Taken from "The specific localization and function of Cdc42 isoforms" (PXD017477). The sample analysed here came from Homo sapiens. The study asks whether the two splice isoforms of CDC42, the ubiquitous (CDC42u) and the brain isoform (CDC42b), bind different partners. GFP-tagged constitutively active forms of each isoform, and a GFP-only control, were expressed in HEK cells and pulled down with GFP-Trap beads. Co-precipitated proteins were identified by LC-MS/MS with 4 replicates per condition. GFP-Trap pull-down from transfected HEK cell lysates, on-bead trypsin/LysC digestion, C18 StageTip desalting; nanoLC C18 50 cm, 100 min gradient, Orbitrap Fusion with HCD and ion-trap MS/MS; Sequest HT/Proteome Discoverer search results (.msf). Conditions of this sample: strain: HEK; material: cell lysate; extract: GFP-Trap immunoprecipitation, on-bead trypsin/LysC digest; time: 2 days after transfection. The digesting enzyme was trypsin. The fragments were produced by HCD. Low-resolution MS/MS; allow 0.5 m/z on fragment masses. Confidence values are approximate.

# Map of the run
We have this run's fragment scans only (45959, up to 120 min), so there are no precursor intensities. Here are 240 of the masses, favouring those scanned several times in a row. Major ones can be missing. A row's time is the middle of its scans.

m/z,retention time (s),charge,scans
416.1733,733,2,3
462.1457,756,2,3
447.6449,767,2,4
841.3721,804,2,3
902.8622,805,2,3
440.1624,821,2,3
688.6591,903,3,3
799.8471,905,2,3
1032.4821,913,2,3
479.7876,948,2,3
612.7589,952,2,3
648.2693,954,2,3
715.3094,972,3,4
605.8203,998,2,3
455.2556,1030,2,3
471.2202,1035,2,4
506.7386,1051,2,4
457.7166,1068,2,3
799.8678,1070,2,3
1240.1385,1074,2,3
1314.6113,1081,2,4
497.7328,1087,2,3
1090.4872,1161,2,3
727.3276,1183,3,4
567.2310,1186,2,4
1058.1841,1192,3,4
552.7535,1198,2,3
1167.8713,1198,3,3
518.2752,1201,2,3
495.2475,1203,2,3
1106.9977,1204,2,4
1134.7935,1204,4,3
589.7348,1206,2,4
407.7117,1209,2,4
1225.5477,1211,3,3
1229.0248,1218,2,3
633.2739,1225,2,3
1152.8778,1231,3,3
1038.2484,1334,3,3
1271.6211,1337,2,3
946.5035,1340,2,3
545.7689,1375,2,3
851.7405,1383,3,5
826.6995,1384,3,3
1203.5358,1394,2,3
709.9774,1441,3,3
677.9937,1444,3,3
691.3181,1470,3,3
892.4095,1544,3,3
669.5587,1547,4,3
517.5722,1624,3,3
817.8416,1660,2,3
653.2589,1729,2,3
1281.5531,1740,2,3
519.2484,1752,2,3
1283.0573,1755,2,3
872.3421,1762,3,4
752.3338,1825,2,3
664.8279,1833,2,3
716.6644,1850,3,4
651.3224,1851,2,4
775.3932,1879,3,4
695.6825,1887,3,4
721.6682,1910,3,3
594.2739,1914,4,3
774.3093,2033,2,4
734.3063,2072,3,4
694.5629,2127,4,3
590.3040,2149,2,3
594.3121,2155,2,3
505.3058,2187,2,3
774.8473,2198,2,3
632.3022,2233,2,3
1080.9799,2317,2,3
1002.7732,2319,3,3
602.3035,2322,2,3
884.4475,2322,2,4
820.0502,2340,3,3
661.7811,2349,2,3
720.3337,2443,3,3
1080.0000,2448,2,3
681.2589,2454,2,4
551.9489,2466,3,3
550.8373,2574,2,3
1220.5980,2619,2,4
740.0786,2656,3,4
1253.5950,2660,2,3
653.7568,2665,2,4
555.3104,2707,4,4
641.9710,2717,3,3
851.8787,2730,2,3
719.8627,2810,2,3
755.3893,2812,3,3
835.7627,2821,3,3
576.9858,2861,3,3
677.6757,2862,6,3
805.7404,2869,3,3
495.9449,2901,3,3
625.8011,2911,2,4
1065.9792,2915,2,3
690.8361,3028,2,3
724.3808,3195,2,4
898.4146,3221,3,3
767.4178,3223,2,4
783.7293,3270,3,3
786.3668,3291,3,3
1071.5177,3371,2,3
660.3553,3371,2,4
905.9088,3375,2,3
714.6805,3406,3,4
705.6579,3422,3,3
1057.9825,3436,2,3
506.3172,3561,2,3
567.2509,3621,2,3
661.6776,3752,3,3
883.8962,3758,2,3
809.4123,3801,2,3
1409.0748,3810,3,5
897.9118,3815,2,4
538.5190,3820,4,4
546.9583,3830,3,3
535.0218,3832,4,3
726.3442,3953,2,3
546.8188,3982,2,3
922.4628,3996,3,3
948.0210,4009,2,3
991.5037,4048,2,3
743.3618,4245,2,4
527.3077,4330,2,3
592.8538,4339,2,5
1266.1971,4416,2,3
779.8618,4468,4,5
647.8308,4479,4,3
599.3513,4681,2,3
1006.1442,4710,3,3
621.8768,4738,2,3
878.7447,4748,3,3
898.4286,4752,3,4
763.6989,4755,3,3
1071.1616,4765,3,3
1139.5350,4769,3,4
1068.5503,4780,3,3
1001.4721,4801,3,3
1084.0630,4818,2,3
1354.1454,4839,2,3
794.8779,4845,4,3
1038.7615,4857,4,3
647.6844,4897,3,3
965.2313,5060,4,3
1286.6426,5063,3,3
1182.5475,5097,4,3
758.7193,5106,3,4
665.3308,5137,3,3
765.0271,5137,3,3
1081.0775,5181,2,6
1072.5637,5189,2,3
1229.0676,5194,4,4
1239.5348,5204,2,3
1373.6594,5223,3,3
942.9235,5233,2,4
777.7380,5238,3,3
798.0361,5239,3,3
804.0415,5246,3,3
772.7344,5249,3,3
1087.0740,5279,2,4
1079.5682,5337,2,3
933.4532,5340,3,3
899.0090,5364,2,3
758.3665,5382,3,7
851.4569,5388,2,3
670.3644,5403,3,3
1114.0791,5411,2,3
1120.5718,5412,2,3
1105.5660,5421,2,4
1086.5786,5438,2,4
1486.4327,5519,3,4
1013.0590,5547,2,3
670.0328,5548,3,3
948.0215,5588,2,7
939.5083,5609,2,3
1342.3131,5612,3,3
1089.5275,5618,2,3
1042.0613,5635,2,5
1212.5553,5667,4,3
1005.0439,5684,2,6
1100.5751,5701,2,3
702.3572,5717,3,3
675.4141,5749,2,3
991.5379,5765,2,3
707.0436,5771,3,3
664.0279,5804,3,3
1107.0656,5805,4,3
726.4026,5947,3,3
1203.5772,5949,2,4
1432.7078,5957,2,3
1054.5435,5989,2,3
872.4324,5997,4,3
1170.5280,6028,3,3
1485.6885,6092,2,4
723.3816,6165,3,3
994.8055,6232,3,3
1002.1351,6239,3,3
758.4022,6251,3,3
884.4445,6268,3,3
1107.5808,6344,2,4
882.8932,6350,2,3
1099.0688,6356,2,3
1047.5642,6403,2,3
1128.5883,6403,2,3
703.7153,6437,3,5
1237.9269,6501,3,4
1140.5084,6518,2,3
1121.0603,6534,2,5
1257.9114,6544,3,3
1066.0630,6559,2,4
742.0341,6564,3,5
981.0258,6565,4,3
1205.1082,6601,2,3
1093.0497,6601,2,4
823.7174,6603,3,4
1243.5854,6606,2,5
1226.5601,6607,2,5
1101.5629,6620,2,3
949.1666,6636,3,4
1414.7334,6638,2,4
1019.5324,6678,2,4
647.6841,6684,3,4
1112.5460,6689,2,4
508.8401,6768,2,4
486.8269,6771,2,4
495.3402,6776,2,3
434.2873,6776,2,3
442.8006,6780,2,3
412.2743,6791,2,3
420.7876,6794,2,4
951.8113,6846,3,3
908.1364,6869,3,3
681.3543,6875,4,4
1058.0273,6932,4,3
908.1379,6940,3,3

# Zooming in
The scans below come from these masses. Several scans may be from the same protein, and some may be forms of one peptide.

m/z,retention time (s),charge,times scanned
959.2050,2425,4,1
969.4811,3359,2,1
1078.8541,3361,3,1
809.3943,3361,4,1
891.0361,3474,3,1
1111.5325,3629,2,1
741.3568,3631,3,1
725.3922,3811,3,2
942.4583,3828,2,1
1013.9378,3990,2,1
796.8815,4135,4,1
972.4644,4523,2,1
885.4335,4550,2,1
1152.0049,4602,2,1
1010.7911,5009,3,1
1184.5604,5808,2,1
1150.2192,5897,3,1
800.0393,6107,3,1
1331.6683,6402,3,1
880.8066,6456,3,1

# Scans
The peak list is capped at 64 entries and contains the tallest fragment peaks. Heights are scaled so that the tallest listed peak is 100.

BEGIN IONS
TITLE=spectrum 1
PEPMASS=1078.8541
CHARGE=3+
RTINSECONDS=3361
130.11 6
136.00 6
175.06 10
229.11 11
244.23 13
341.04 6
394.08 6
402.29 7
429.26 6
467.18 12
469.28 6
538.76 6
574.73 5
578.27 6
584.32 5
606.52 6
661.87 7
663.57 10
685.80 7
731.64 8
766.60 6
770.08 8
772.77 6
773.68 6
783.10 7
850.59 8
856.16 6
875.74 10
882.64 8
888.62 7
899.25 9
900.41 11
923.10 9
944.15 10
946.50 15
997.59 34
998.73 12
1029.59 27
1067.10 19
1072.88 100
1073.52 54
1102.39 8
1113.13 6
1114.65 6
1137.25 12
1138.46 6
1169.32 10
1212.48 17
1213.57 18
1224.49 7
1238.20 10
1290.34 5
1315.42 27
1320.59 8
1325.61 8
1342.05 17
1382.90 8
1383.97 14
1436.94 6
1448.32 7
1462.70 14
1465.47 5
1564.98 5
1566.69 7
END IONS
Peak identities: 136.00 is immonium Y, 175.06 is y1, 341.04 is b3, 467.18 is y3, 469.28 is b4, 578.27 is a5, 899.25 is y7, 900.41 is y16-NH3++ or y16-H2O++, 1072.88 is prec-H2O+++, 1137.25 is y21++, 1212.48 is y10, 1325.61 is y11, 1383.97 is b27++, 1462.70 is y12
Best candidate: QIVQHGGQLCPAQGPGVTHIVVDEGMDYER isolated at M+1 [strong]
From: DNA polymerase lambda (POLL, Q9UGP5)

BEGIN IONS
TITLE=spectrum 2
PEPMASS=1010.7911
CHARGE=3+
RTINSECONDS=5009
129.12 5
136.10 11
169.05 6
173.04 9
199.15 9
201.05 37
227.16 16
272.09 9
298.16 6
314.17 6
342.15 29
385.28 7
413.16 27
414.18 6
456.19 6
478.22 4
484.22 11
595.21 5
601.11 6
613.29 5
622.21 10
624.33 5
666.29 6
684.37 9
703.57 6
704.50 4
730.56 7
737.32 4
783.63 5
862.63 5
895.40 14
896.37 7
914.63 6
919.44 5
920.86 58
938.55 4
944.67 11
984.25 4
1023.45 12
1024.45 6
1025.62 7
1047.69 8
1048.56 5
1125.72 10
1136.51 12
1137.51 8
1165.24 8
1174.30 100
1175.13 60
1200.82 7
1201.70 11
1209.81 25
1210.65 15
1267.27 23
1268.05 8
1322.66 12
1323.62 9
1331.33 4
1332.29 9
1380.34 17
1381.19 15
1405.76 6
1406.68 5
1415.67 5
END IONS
Peak identities: 136.10 is immonium Y, 173.04 is a2, 201.05 is b2, 272.09 is b3, 595.21 is b6-H2O, 613.29 is b6, 622.21 is y6, 666.29 is b7-H2O, 684.37 is b7, 730.56 is y13++, 737.32 is y7, 862.63 is y15++, 895.40 is y9, 896.37 is y9 M+1, 920.86 is y25+++, 1023.45 is y10, 1024.45 is y10 M+1, 1047.69 is y18++, 1125.72 is y20++, 1136.51 is y11, 1137.51 is y11 M+1, 1165.24 is y21-H2O++, 1174.30 is y21++, 1209.81 is y22++, 1267.27 is y23++, 1322.66 is y12, 1323.62 is y12 M+1, 1380.34 is y25++, 1415.67 is y26++
Best candidate: AEAPEDAPGVQELYTHWLQGTDSECAGR [strong]
From: Cytosolic iron-sulfur assembly component 3 (CIAO3, Q9H6Q4)

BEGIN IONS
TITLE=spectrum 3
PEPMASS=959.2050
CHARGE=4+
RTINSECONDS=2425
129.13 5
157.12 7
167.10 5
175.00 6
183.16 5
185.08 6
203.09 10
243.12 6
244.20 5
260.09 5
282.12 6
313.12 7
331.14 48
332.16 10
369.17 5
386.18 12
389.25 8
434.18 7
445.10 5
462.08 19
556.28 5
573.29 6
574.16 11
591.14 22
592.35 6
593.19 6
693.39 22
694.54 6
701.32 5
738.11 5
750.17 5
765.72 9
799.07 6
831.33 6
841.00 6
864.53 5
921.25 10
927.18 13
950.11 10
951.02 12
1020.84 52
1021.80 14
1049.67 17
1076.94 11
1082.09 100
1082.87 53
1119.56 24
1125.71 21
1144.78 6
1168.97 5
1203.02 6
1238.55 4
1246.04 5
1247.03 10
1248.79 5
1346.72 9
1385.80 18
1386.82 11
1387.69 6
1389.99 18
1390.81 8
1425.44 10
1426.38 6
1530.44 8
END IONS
Peak identities: 129.13 is y1-H2O, 175.00 is a2, 185.08 is b2-H2O, 203.09 is b2, 313.12 is b3-H2O, 331.14 is b3, 386.18 is y3-H2O, 434.18 is a4, 445.10 is b4-NH3, 462.08 is b4, 574.16 is b5-NH3, 591.14 is b5, 693.39 is y14++, 750.17 is y15++, 831.33 is y25+++, 927.18 is y28+++, 1020.84 is y31+++, 1049.67 is y32+++, 1082.09 is y33+++, 1144.78 is y11, 1246.04 is y25++, 1385.80 is y14, 1386.82 is y14 M+1, 1389.99 is y28++, 1425.44 is y29++, 1530.44 is y31++
Best candidate: SDQMEPSPLASSLSDTNKDSTGSLPGSGSTHGTSLKEK [strong]
From: Nuclear receptor coactivator 2 (NCOA2, Q15596)

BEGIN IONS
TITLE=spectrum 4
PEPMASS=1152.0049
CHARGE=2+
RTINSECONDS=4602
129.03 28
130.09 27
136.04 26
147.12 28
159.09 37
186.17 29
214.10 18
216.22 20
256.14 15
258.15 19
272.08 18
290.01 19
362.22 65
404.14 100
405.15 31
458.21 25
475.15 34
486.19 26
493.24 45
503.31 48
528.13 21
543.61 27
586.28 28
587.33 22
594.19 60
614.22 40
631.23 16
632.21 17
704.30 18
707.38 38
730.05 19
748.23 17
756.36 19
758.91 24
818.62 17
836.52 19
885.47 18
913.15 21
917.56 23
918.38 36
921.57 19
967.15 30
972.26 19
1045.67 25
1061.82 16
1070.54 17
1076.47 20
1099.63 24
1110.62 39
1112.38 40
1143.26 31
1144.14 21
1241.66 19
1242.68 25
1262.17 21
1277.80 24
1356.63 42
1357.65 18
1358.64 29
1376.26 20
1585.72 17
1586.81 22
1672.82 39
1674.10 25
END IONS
Peak identities: 129.03 is y1-H2O, 147.12 is y1, 258.15 is y2-NH3, 272.08 is b2-H2O, 290.01 is b2, 362.22 is y3, 404.14 is b3, 405.15 is b3 M+1, 475.15 is a4 or y4-H2O, 486.19 is b4-NH3, 493.24 is y4, 503.31 is b4, 594.19 is y5, 614.22 is b5-NH3, 631.23 is b5, 707.38 is y6, 836.52 is y7, 1112.38 is y9, 1143.26 is prec-H2O++, 1241.66 is y10, 1356.63 is y11, 1357.65 is y11 M+1, 1585.72 is y13, 1672.82 is y14
Best candidate: WCNVQSTQDEFEELTMSQK [strong]
From: Deoxycytidine kinase (DCK, P27707)

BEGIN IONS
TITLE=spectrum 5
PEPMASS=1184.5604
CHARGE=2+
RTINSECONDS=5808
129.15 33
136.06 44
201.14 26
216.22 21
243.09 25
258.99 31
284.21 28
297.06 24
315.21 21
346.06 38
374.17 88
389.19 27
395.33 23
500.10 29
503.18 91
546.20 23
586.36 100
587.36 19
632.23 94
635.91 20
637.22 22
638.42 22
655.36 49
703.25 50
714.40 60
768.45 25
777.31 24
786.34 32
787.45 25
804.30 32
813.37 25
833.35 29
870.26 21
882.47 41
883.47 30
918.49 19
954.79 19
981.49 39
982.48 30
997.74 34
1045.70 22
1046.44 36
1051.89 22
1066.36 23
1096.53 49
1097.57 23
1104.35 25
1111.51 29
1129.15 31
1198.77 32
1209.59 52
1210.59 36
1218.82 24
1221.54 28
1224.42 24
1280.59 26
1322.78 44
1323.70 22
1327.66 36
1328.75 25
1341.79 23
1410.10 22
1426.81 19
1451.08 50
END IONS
Peak identities: 129.15 is y1-H2O, 243.09 is b2-H2O, 346.06 is a3, 374.17 is b3, 389.19 is y3, 503.18 is b4, 632.23 is b5, 637.22 is y5-H2O, 655.36 is y5, 703.25 is b6, 768.45 is y6, 786.34 is b7-H2O, 804.30 is b7, 833.35 is y14++, 882.47 is y7, 883.47 is y7 M+1, 918.49 is b8, 981.49 is y8, 982.48 is y8 M+1, 1045.70 is y18-H2O++, 1046.44 is b9, 1096.53 is y9, 1097.57 is y9 M+1, 1111.51 is b19++, 1209.59 is y10, 1210.59 is y10 M+1, 1322.78 is y11, 1323.70 is y11 M+1
Best candidate: [+42.0106]-CDIEEATNQLLDVNLHENQK [strong]
From: tRNA (guanine(6)-N(2))-methyltransferase THUMP3 (THUMPD3, Q9BV44)

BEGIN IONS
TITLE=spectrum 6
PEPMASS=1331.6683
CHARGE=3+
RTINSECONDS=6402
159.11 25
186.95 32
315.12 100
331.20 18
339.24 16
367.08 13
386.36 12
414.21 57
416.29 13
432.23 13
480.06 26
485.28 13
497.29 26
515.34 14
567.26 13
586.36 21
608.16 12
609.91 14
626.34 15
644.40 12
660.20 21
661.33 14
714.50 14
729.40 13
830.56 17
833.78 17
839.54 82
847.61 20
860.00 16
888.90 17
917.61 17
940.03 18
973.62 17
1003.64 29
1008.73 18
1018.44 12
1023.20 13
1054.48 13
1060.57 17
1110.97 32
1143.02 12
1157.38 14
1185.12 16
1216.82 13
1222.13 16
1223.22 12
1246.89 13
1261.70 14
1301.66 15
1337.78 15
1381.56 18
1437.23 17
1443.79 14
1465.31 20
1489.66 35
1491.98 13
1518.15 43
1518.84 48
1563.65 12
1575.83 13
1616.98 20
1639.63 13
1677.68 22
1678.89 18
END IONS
Peak identities: 159.11 is a2, 186.95 is b2, 315.12 is b3, 414.21 is b4, 432.23 is y3, 497.29 is b5-H2O, 515.34 is b5, 626.34 is b6-H2O, 644.40 is b6, 660.20 is y5, 839.54 is y15++, 888.90 is y16++, 1003.64 is y19++, 1018.44 is y9, 1023.20 is b20++, 1110.97 is y21++, 1216.82 is y23++, 1337.78 is y25++, 1381.56 is y26++, 1489.66 is y28++, 1518.15 is y29++, 1563.65 is y14-NH3, 1677.68 is y15
Best candidate: SVQVTESDLGSESELLVTIGATVPTGFEQTAADEVREK [strong]
From: tRNA (guanine(6)-N(2))-methyltransferase THUMP3 (THUMPD3, Q9BV44)

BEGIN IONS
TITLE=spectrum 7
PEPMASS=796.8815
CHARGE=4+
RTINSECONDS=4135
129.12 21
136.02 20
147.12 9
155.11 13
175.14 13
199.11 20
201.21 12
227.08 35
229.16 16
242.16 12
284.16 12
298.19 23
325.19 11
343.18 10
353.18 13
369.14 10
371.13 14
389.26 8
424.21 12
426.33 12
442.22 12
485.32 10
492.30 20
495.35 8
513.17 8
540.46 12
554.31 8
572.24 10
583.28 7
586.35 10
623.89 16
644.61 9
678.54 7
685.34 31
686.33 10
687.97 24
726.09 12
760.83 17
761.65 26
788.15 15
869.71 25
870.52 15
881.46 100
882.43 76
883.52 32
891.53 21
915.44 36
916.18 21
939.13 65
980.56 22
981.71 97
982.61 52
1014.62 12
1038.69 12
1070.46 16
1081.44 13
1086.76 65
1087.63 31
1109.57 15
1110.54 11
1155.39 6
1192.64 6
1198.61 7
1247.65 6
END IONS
Peak identities: 136.02 is immonium Y, 175.14 is y1, 242.16 is b3, 343.18 is y5++ or a4, 353.18 is b4-H2O, 371.13 is b4, 424.21 is b5-H2O, 442.22 is b5, 513.17 is b6, 623.89 is y10++, 685.34 is y5, 686.33 is y5 M+1, 881.46 is y7, 915.44 is y24+++, 939.13 is y25+++, 980.56 is y8, 981.71 is y17++, 1038.69 is b20++, 1086.76 is y19++, 1109.57 is y9, 1155.39 is y20++, 1198.61 is y21++
Best candidate: SGPEAALYSHPLPESCLGEHEVPVPSYYR [strong]
From: Homeobox protein Hox-C10 (HOXC10, Q9NYD6)

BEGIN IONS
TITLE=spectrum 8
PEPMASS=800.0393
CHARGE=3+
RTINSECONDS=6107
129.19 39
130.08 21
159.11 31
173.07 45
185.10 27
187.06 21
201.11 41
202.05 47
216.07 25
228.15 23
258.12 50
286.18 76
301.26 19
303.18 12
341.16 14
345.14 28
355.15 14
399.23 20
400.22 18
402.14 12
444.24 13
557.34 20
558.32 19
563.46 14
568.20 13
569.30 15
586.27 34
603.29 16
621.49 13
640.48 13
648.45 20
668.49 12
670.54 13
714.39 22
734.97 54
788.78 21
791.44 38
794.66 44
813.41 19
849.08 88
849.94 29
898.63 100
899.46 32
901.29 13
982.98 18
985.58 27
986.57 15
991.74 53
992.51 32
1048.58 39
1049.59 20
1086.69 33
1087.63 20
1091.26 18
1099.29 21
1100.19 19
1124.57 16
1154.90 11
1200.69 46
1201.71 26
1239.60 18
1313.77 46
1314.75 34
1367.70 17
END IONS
Peak identities: 129.19 is y1-H2O, 159.11 is immonium W, 185.10 is b2-NH3, 202.05 is b2, 303.18 is b3, 399.23 is b4-H2O, 586.27 is b5-NH3, 603.29 is b5, 648.45 is y5, 734.97 is y12++, 791.44 is y13++, 849.08 is y14++, 898.63 is y15++, 991.74 is y16++, 1048.58 is y17++, 1099.29 is y18++, 1124.57 is y9, 1239.60 is y10, 1367.70 is y11
Best candidate: SNTNWVDITQDFEEACRELK [strong]
From: N-alpha-acetyltransferase 35, NatC auxiliary subunit (NAA35, Q5VZE5)

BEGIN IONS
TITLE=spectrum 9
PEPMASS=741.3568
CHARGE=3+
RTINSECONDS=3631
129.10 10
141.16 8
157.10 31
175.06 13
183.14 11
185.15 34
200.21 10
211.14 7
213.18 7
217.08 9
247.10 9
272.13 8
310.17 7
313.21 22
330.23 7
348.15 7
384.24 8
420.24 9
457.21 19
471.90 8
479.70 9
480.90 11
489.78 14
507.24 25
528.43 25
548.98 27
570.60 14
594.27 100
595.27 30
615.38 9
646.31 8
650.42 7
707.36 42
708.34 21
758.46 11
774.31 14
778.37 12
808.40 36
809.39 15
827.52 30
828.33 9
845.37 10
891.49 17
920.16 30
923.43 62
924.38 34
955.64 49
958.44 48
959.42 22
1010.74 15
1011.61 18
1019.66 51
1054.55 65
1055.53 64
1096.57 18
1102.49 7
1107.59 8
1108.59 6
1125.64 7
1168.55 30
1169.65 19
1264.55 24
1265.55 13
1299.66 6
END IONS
Peak identities: 157.10 is a2 or y1-H2O, 175.06 is y1, 185.15 is b2, 272.13 is y2-NH3, 313.21 is b3, 384.24 is b4, 420.24 is y3, 479.70 is b9++, 507.24 is y4, 528.43 is b10++, 594.27 is y5, 595.27 is y5 M+1, 650.42 is b12++, 707.36 is y6, 708.34 is y6 M+1, 758.46 is b14++, 808.40 is y7, 809.39 is y7 M+1, 920.16 is y16++, 923.43 is y8, 924.38 is y8 M+1, 955.64 is y17++, 958.44 is b9, 959.42 is b9 M+1, 1019.66 is y18++, 1054.55 is y9, 1168.55 is b11, 1169.65 is b11 M+1, 1264.55 is y11, 1265.55 is y11 M+1, 1299.66 is b12
Best candidate: IAQATDRSDPLMDTLSSMNR [very strong]
From: Putative E3 ubiquitin-protein ligase UBR7 (UBR7, Q8N806)

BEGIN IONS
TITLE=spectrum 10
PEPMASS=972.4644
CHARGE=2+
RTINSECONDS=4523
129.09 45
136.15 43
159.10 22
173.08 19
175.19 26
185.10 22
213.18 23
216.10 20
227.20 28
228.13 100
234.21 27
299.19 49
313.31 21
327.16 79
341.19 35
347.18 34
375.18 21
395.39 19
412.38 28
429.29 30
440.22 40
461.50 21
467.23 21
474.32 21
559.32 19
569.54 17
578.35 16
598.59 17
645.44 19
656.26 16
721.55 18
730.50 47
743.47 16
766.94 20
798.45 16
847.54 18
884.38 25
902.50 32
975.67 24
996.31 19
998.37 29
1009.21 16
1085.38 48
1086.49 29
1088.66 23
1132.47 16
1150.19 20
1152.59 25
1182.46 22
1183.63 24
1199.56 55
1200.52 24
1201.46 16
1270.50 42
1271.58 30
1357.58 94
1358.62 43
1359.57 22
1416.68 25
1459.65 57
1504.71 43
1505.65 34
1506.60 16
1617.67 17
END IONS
Peak identities: 129.09 is y1-H2O, 216.10 is y2-H2O, 228.13 is b3, 234.21 is y2, 299.19 is a4, 327.16 is b4, 347.18 is y3, 440.22 is b5, 559.32 is a6, 656.26 is b7-H2O, 884.38 is y8, 998.37 is y9, 1085.38 is y10, 1086.49 is y10 M+1, 1182.46 is y11-NH3, 1199.56 is y11, 1200.52 is y11 M+1, 1270.50 is y12, 1271.58 is y12 M+1, 1357.58 is y13, 1358.62 is y13 M+1, 1504.71 is y14, 1505.65 is y14 M+1, 1617.67 is y15
Best candidate: GGLVLFSANSNSSCMELSK [strong]
From: Phosphoribosyl pyrophosphate synthase-associated protein 2 (PRPSAP2, O60256)

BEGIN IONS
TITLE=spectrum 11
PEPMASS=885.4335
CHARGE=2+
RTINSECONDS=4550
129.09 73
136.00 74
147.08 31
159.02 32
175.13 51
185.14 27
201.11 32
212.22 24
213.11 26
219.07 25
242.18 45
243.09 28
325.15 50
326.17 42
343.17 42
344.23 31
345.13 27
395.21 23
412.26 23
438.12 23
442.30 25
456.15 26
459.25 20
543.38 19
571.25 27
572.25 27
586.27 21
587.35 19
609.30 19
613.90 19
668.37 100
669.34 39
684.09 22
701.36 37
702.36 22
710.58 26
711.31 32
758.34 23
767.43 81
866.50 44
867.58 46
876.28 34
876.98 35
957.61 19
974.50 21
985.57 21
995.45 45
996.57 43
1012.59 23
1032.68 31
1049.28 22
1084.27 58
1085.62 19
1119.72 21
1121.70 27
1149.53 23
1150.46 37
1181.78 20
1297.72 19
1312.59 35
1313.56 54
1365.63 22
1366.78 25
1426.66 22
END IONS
Peak identities: 159.02 is immonium W, 175.13 is y1, 242.18 is b2, 345.13 is b3 or y3, 442.30 is y4, 456.15 is b4-H2O, 571.25 is b5-H2O or y5, 668.37 is y6, 669.34 is y6 M+1, 758.34 is b6-NH3, 767.43 is y7, 866.50 is y8, 876.28 is prec-H2O++, 995.45 is y9
Best candidate: QLCEDWEVVPEPVAR [strong]; or QLCEDWEVVPEVPAR [very weak]
The peaks leave doubt about the order of one residue pair.
From: Deoxycytidine kinase (DCK, P27707)

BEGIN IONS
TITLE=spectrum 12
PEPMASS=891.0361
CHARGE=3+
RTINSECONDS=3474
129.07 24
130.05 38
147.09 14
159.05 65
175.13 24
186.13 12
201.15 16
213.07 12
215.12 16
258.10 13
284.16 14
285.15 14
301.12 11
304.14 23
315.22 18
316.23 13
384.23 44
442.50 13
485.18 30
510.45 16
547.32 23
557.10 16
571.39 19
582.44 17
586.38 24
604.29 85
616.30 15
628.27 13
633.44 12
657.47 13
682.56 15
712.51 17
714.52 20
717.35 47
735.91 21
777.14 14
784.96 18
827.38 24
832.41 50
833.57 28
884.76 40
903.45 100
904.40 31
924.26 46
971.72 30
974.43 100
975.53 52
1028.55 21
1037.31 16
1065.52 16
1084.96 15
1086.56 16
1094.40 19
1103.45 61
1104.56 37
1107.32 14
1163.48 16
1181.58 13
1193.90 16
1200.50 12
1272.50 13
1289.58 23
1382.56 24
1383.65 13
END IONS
Peak identities: -
Best candidate: unassigned

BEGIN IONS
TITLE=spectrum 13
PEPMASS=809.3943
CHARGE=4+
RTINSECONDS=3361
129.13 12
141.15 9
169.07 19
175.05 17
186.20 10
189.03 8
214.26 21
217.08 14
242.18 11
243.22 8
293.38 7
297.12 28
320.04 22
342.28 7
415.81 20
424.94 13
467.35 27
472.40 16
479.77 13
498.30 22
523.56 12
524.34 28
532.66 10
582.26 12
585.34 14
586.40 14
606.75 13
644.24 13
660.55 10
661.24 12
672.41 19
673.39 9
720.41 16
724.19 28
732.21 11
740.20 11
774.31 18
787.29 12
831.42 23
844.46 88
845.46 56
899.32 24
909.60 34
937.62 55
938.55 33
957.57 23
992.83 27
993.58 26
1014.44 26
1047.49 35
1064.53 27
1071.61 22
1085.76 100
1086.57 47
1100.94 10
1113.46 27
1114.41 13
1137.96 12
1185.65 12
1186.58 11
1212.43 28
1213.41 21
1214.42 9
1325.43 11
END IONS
Peak identities: 175.05 is y1, 242.18 is b2, 424.94 is b8++, 467.35 is y3, 582.26 is y4, 720.41 is b7, 724.19 is y20+++, 831.42 is b8-NH3, 899.32 is y7, 937.62 is y17++, 1014.44 is y8, 1047.49 is b10-NH3, 1064.53 is b10, 1085.76 is y20++, 1113.46 is y9, 1114.41 is y9 M+1, 1212.43 is y10, 1213.41 is y10 M+1
Best candidate: QIVQHGGQLCPAQGPGVTHIVVDEGMDYER isolated at M+1 [strong]
From: DNA polymerase lambda (POLL, Q9UGP5)

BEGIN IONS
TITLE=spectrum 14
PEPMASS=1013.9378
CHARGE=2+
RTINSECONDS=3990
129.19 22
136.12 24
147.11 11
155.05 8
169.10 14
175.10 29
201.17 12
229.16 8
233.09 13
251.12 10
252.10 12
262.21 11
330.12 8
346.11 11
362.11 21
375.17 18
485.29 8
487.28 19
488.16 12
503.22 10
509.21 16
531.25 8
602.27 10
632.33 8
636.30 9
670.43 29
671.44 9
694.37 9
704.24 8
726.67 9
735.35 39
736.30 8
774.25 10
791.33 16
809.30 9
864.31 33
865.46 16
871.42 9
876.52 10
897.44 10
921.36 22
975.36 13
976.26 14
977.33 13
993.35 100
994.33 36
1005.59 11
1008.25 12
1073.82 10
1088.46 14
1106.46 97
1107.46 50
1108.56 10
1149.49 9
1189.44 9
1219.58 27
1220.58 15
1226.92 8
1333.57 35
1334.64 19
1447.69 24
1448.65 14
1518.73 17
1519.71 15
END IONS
Peak identities: 175.10 is y1, 233.09 is b2-H2O, 251.12 is b2, 362.11 is b3-H2O, 375.17 is y3, 485.29 is y4-H2O, 503.22 is y4, 509.21 is b4, 632.33 is y5, 694.37 is b6, 735.35 is y6, 736.30 is y6 M+1, 791.33 is b7-NH3, 864.31 is y7, 865.46 is y7 M+1, 921.36 is b8, 975.36 is y8-H2O, 993.35 is y8, 994.33 is y8 M+1, 1088.46 is y9-H2O, 1106.46 is y9, 1107.46 is y9 M+1, 1219.58 is y10, 1220.58 is y10 M+1, 1333.57 is y11, 1334.64 is y11 M+1, 1447.69 is y12, 1448.65 is y12 M+1, 1518.73 is y13, 1519.71 is y13 M+1
Best candidate: YSEEANNLIEECEQAER [strong]
From: ERO1-like protein alpha (ERO1A, Q96HE7)

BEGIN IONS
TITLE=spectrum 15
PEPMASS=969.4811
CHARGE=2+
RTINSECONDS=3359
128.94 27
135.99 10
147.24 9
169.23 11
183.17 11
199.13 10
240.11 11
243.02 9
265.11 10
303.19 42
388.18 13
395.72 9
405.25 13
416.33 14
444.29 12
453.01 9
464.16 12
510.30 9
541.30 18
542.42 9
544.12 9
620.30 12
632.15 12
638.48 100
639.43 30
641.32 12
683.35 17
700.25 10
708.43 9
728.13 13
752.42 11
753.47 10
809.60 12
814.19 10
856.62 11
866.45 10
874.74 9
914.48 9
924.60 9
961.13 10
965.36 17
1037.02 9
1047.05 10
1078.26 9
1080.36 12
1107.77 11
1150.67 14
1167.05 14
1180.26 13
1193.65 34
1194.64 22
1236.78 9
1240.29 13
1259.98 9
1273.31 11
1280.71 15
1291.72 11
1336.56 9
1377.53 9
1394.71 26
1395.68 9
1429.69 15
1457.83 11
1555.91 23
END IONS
Peak identities: 147.24 is y1, 303.19 is b3, 388.18 is a4, 416.33 is b4, 444.29 is y4, 541.30 is y5, 638.48 is y6, 639.43 is y6 M+1, 641.32 is b6-NH3, 752.42 is y7, 866.45 is y8-NH3 or y16-H2O++, 1193.65 is y11, 1194.64 is y11 M+1, 1280.71 is y12, 1394.71 is y13, 1395.68 is y13 M+1
Best candidate: MGNLQNSPVNMNPPPLSK [very strong]
From: Nuclear receptor coactivator 2 (NCOA2, Q15596)

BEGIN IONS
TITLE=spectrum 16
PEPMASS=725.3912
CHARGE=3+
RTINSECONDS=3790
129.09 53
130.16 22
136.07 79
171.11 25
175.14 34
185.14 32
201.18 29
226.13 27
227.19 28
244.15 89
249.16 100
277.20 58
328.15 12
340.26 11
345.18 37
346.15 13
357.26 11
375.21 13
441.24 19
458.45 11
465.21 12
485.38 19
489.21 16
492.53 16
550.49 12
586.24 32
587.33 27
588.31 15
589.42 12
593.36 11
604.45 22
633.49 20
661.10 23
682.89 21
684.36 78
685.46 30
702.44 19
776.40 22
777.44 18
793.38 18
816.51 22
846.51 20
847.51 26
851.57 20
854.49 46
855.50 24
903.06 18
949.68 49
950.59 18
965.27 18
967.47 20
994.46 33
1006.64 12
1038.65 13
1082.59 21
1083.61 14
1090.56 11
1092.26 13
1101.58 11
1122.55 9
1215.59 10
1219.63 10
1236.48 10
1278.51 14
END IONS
Peak identities: 129.09 is y1-H2O, 136.07 is immonium Y, 226.13 is y2-H2O, 244.15 is y2, 249.16 is a2, 277.20 is b2, 328.15 is y3-NH3, 345.18 is y3, 441.24 is y4-NH3 or b11+++, 587.33 is y5, 604.45 is b10++, 633.49 is b5 or y17+++, 661.10 is b11++, 684.36 is y6, 685.46 is y6 M+1, 854.49 is y8, 855.50 is y8 M+1, 949.68 is y17++, 967.47 is y9, 1082.59 is y10, 1083.61 is y10 M+1
Best candidate: YLLDKDDTKDIGLPEITPK [very strong]
From: Nuclear receptor coactivator 2 (NCOA2, Q15596)

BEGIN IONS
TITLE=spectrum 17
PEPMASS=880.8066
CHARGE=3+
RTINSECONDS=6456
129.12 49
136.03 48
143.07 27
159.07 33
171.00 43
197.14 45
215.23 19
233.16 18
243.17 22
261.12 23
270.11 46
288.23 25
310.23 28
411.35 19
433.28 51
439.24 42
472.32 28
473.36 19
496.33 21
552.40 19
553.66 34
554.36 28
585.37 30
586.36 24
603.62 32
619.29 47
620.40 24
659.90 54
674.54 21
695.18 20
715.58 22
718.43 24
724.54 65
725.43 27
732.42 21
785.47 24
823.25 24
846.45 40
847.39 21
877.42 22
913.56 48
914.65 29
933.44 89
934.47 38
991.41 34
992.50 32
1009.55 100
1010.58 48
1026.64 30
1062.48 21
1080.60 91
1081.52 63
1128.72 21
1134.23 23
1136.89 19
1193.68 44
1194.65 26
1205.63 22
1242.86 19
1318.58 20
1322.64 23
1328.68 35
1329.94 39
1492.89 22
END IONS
Peak identities: 129.12 is y1-H2O, 159.07 is immonium W, 288.23 is y3-NH3, 310.23 is y6++, 433.28 is y5, 603.62 is b11++, 619.29 is y6, 620.40 is y6 M+1, 659.90 is b12++, 715.58 is b13-H2O++, 718.43 is y13++, 724.54 is b13++, 732.42 is y7, 846.45 is y8, 847.39 is y8 M+1, 933.44 is y9, 934.47 is y9 M+1, 1009.55 is b9, 1010.58 is b9 M+1, 1062.48 is y10-H2O, 1080.60 is y10, 1081.52 is y10 M+1, 1193.68 is y11, 1194.65 is y11 M+1, 1205.63 is b11, 1322.64 is y12
Best candidate: KLDHISESVPVLELFSNIWGAGTK [very strong]
From: DNA polymerase lambda (POLL, Q9UGP5)

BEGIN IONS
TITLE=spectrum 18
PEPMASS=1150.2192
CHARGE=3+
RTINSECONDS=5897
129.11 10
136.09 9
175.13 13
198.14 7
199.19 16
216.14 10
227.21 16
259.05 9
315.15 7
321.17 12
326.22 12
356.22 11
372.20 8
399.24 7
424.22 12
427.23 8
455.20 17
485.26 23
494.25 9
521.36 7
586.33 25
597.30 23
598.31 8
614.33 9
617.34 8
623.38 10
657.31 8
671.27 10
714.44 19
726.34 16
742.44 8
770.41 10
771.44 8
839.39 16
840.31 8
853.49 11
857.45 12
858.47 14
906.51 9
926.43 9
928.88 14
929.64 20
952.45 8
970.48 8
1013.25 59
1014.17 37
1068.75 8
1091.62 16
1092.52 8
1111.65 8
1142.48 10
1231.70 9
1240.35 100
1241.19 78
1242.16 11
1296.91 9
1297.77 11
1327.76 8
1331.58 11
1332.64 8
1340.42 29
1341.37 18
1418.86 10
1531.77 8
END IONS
Peak identities: 175.13 is y1, 199.19 is a2, 227.21 is b2, 356.22 is b3, 399.24 is y3, 485.26 is b4, 586.33 is a5, 597.30 is y5, 598.31 is y5 M+1, 614.33 is b5, 657.31 is y13-H2O++, 671.27 is b6, 726.34 is y6, 742.44 is a7, 770.41 is b7, 839.39 is b8-H2O, 840.31 is b8-H2O M+1, 857.45 is b8, 926.43 is y8, 928.88 is y18++, 952.45 is b9-H2O, 970.48 is b9, 1013.25 is y20++, 1240.35 is y24++, 1296.91 is y25++, 1297.77 is b26++, 1331.58 is y13, 1332.64 is y13 M+1, 1340.42 is y26++, 1531.77 is y15
Best candidate: LLEEEGVSLPDLEPAPLDSLCSGASAEEPTSHR [strong]
From: Cytosolic iron-sulfur assembly component 3 (CIAO3, Q9H6Q4)

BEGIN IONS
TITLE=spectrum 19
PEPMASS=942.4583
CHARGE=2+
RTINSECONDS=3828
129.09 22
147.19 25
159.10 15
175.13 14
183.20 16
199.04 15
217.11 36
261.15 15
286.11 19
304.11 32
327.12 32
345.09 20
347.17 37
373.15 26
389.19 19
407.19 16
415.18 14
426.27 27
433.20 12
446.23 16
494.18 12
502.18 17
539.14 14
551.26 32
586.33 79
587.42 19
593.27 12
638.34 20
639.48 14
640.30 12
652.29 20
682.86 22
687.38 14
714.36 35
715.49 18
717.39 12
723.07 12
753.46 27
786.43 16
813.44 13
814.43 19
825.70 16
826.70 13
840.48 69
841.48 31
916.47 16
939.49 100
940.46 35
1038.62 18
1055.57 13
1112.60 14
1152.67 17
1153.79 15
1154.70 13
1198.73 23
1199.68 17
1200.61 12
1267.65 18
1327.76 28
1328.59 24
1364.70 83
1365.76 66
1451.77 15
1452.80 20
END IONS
Peak identities: 129.09 is y1-H2O, 147.19 is y1, 199.04 is b2-H2O, 217.11 is b2, 286.11 is b3-H2O, 304.11 is b3, 347.17 is y3, 415.18 is b4-H2O, 433.20 is b4, 494.18 is y4, 502.18 is b5-H2O, 551.26 is y5, 652.29 is y6, 682.86 is y13++, 714.36 is b7-H2O, 715.49 is b7-H2O M+1, 753.46 is y7, 840.48 is y8, 841.48 is y8 M+1, 939.49 is y9, 940.46 is y9 M+1, 1038.62 is y10, 1152.67 is y11, 1153.79 is y11 M+1, 1267.65 is y12, 1364.70 is y13, 1365.76 is y13 M+1, 1451.77 is y14
Best candidate: LCSESPDNVVSTTGFSIK [strong]
From: ADP-ribosylation factor-like protein 15 (ARL15, Q9NXU5)

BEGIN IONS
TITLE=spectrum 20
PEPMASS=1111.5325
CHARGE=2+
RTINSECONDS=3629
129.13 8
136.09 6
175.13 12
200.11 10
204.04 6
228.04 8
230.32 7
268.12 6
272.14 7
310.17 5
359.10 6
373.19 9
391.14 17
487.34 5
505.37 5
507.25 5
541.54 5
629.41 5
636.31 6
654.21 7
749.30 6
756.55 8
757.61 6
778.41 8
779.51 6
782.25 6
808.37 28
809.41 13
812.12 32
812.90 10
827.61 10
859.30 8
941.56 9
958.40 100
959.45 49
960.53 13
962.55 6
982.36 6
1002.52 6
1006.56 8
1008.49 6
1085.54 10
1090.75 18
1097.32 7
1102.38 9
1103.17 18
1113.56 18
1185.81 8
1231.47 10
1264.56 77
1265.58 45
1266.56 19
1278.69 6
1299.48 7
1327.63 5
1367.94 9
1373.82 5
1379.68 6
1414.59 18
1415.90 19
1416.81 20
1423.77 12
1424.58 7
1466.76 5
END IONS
The same neutral mass as scan 9, at another charge and at about the same time. Shared peaks include scan 9's b9, b12, y1, y4, y7 and y11.
Peak identities: 175.13 is y1, 272.14 is y2-NH3, 507.25 is y4, 756.55 is b7, 808.37 is y7, 809.41 is y7 M+1, 812.12 is y14++, 958.40 is b9, 959.45 is b9 M+1, 1102.38 is prec-H2O++, 1264.56 is y11, 1265.58 is y11 M+1, 1299.48 is b12, 1379.68 is y12, 1414.59 is b13, 1466.76 is y13
Best candidate: IAQATDRSDPLMDTLSSMNR [strong]
From: Putative E3 ubiquitin-protein ligase UBR7 (UBR7, Q8N806)

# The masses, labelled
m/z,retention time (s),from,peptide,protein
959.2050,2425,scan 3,SDQMEPSPLASSLSDTNKDSTGSLPGSGSTHGTSLKEK,NCOA2
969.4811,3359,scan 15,MGNLQNSPVNMNPPPLSK,NCOA2
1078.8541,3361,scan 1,QIVQHGGQLCPAQGPGVTHIVVDEGMDYER isolated at M+1,POLL
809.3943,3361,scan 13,QIVQHGGQLCPAQGPGVTHIVVDEGMDYER isolated at M+1,POLL
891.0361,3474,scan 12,not assigned,-
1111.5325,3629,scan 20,IAQATDRSDPLMDTLSSMNR,UBR7
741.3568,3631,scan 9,IAQATDRSDPLMDTLSSMNR,UBR7
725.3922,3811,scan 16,YLLDKDDTKDIGLPEITPK,NCOA2
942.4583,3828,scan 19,LCSESPDNVVSTTGFSIK,ARL15
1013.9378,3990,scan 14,YSEEANNLIEECEQAER,ERO1A
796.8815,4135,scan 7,SGPEAALYSHPLPESCLGEHEVPVPSYYR,HOXC10
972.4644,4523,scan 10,GGLVLFSANSNSSCMELSK,PRPSAP2
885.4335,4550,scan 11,QLCEDWEVVPEPVAR,DCK
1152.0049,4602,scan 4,WCNVQSTQDEFEELTMSQK,DCK
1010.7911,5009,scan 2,AEAPEDAPGVQELYTHWLQGTDSECAGR,CIAO3
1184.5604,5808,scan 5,[+42.0106]-CDIEEATNQLLDVNLHENQK,THUMPD3
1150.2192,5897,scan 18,LLEEEGVSLPDLEPAPLDSLCSGASAEEPTSHR,CIAO3
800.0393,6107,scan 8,SNTNWVDITQDFEEACRELK,NAA35
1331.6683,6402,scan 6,SVQVTESDLGSESELLVTIGATVPTGFEQTAADEVREK,THUMPD3
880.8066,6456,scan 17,KLDHISESVPVLELFSNIWGAGTK,POLL

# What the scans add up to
- Scans 1, 13 and 17: 2 peptides of DNA polymerase lambda (POLL, Q9UGP5). These scans cover residues 64-93 and 324-347 of its 575 residues.
- Scans 2 and 18: 2 peptides of Cytosolic iron-sulfur assembly component 3 (CIAO3, Q9H6Q4). These scans cover residues 280-312 and 429-456 of its 476 residues.
- Scans 3, 15 and 16: 3 peptides of Nuclear receptor coactivator 2 (NCOA2, Q15596). These scans cover residues 559-576, 649-686 and 747-765 of its 1464 residues.
- Scans 4 and 11: 2 peptides of Deoxycytidine kinase (DCK, P27707). These scans cover residues 43-76 of its 260 residues.
- Scans 5 and 6: 2 peptides of tRNA (guanine(6)-N(2))-methyltransferase THUMP3 (THUMPD3, Q9BV44). These scans cover residues 2-59 of its 507 residues.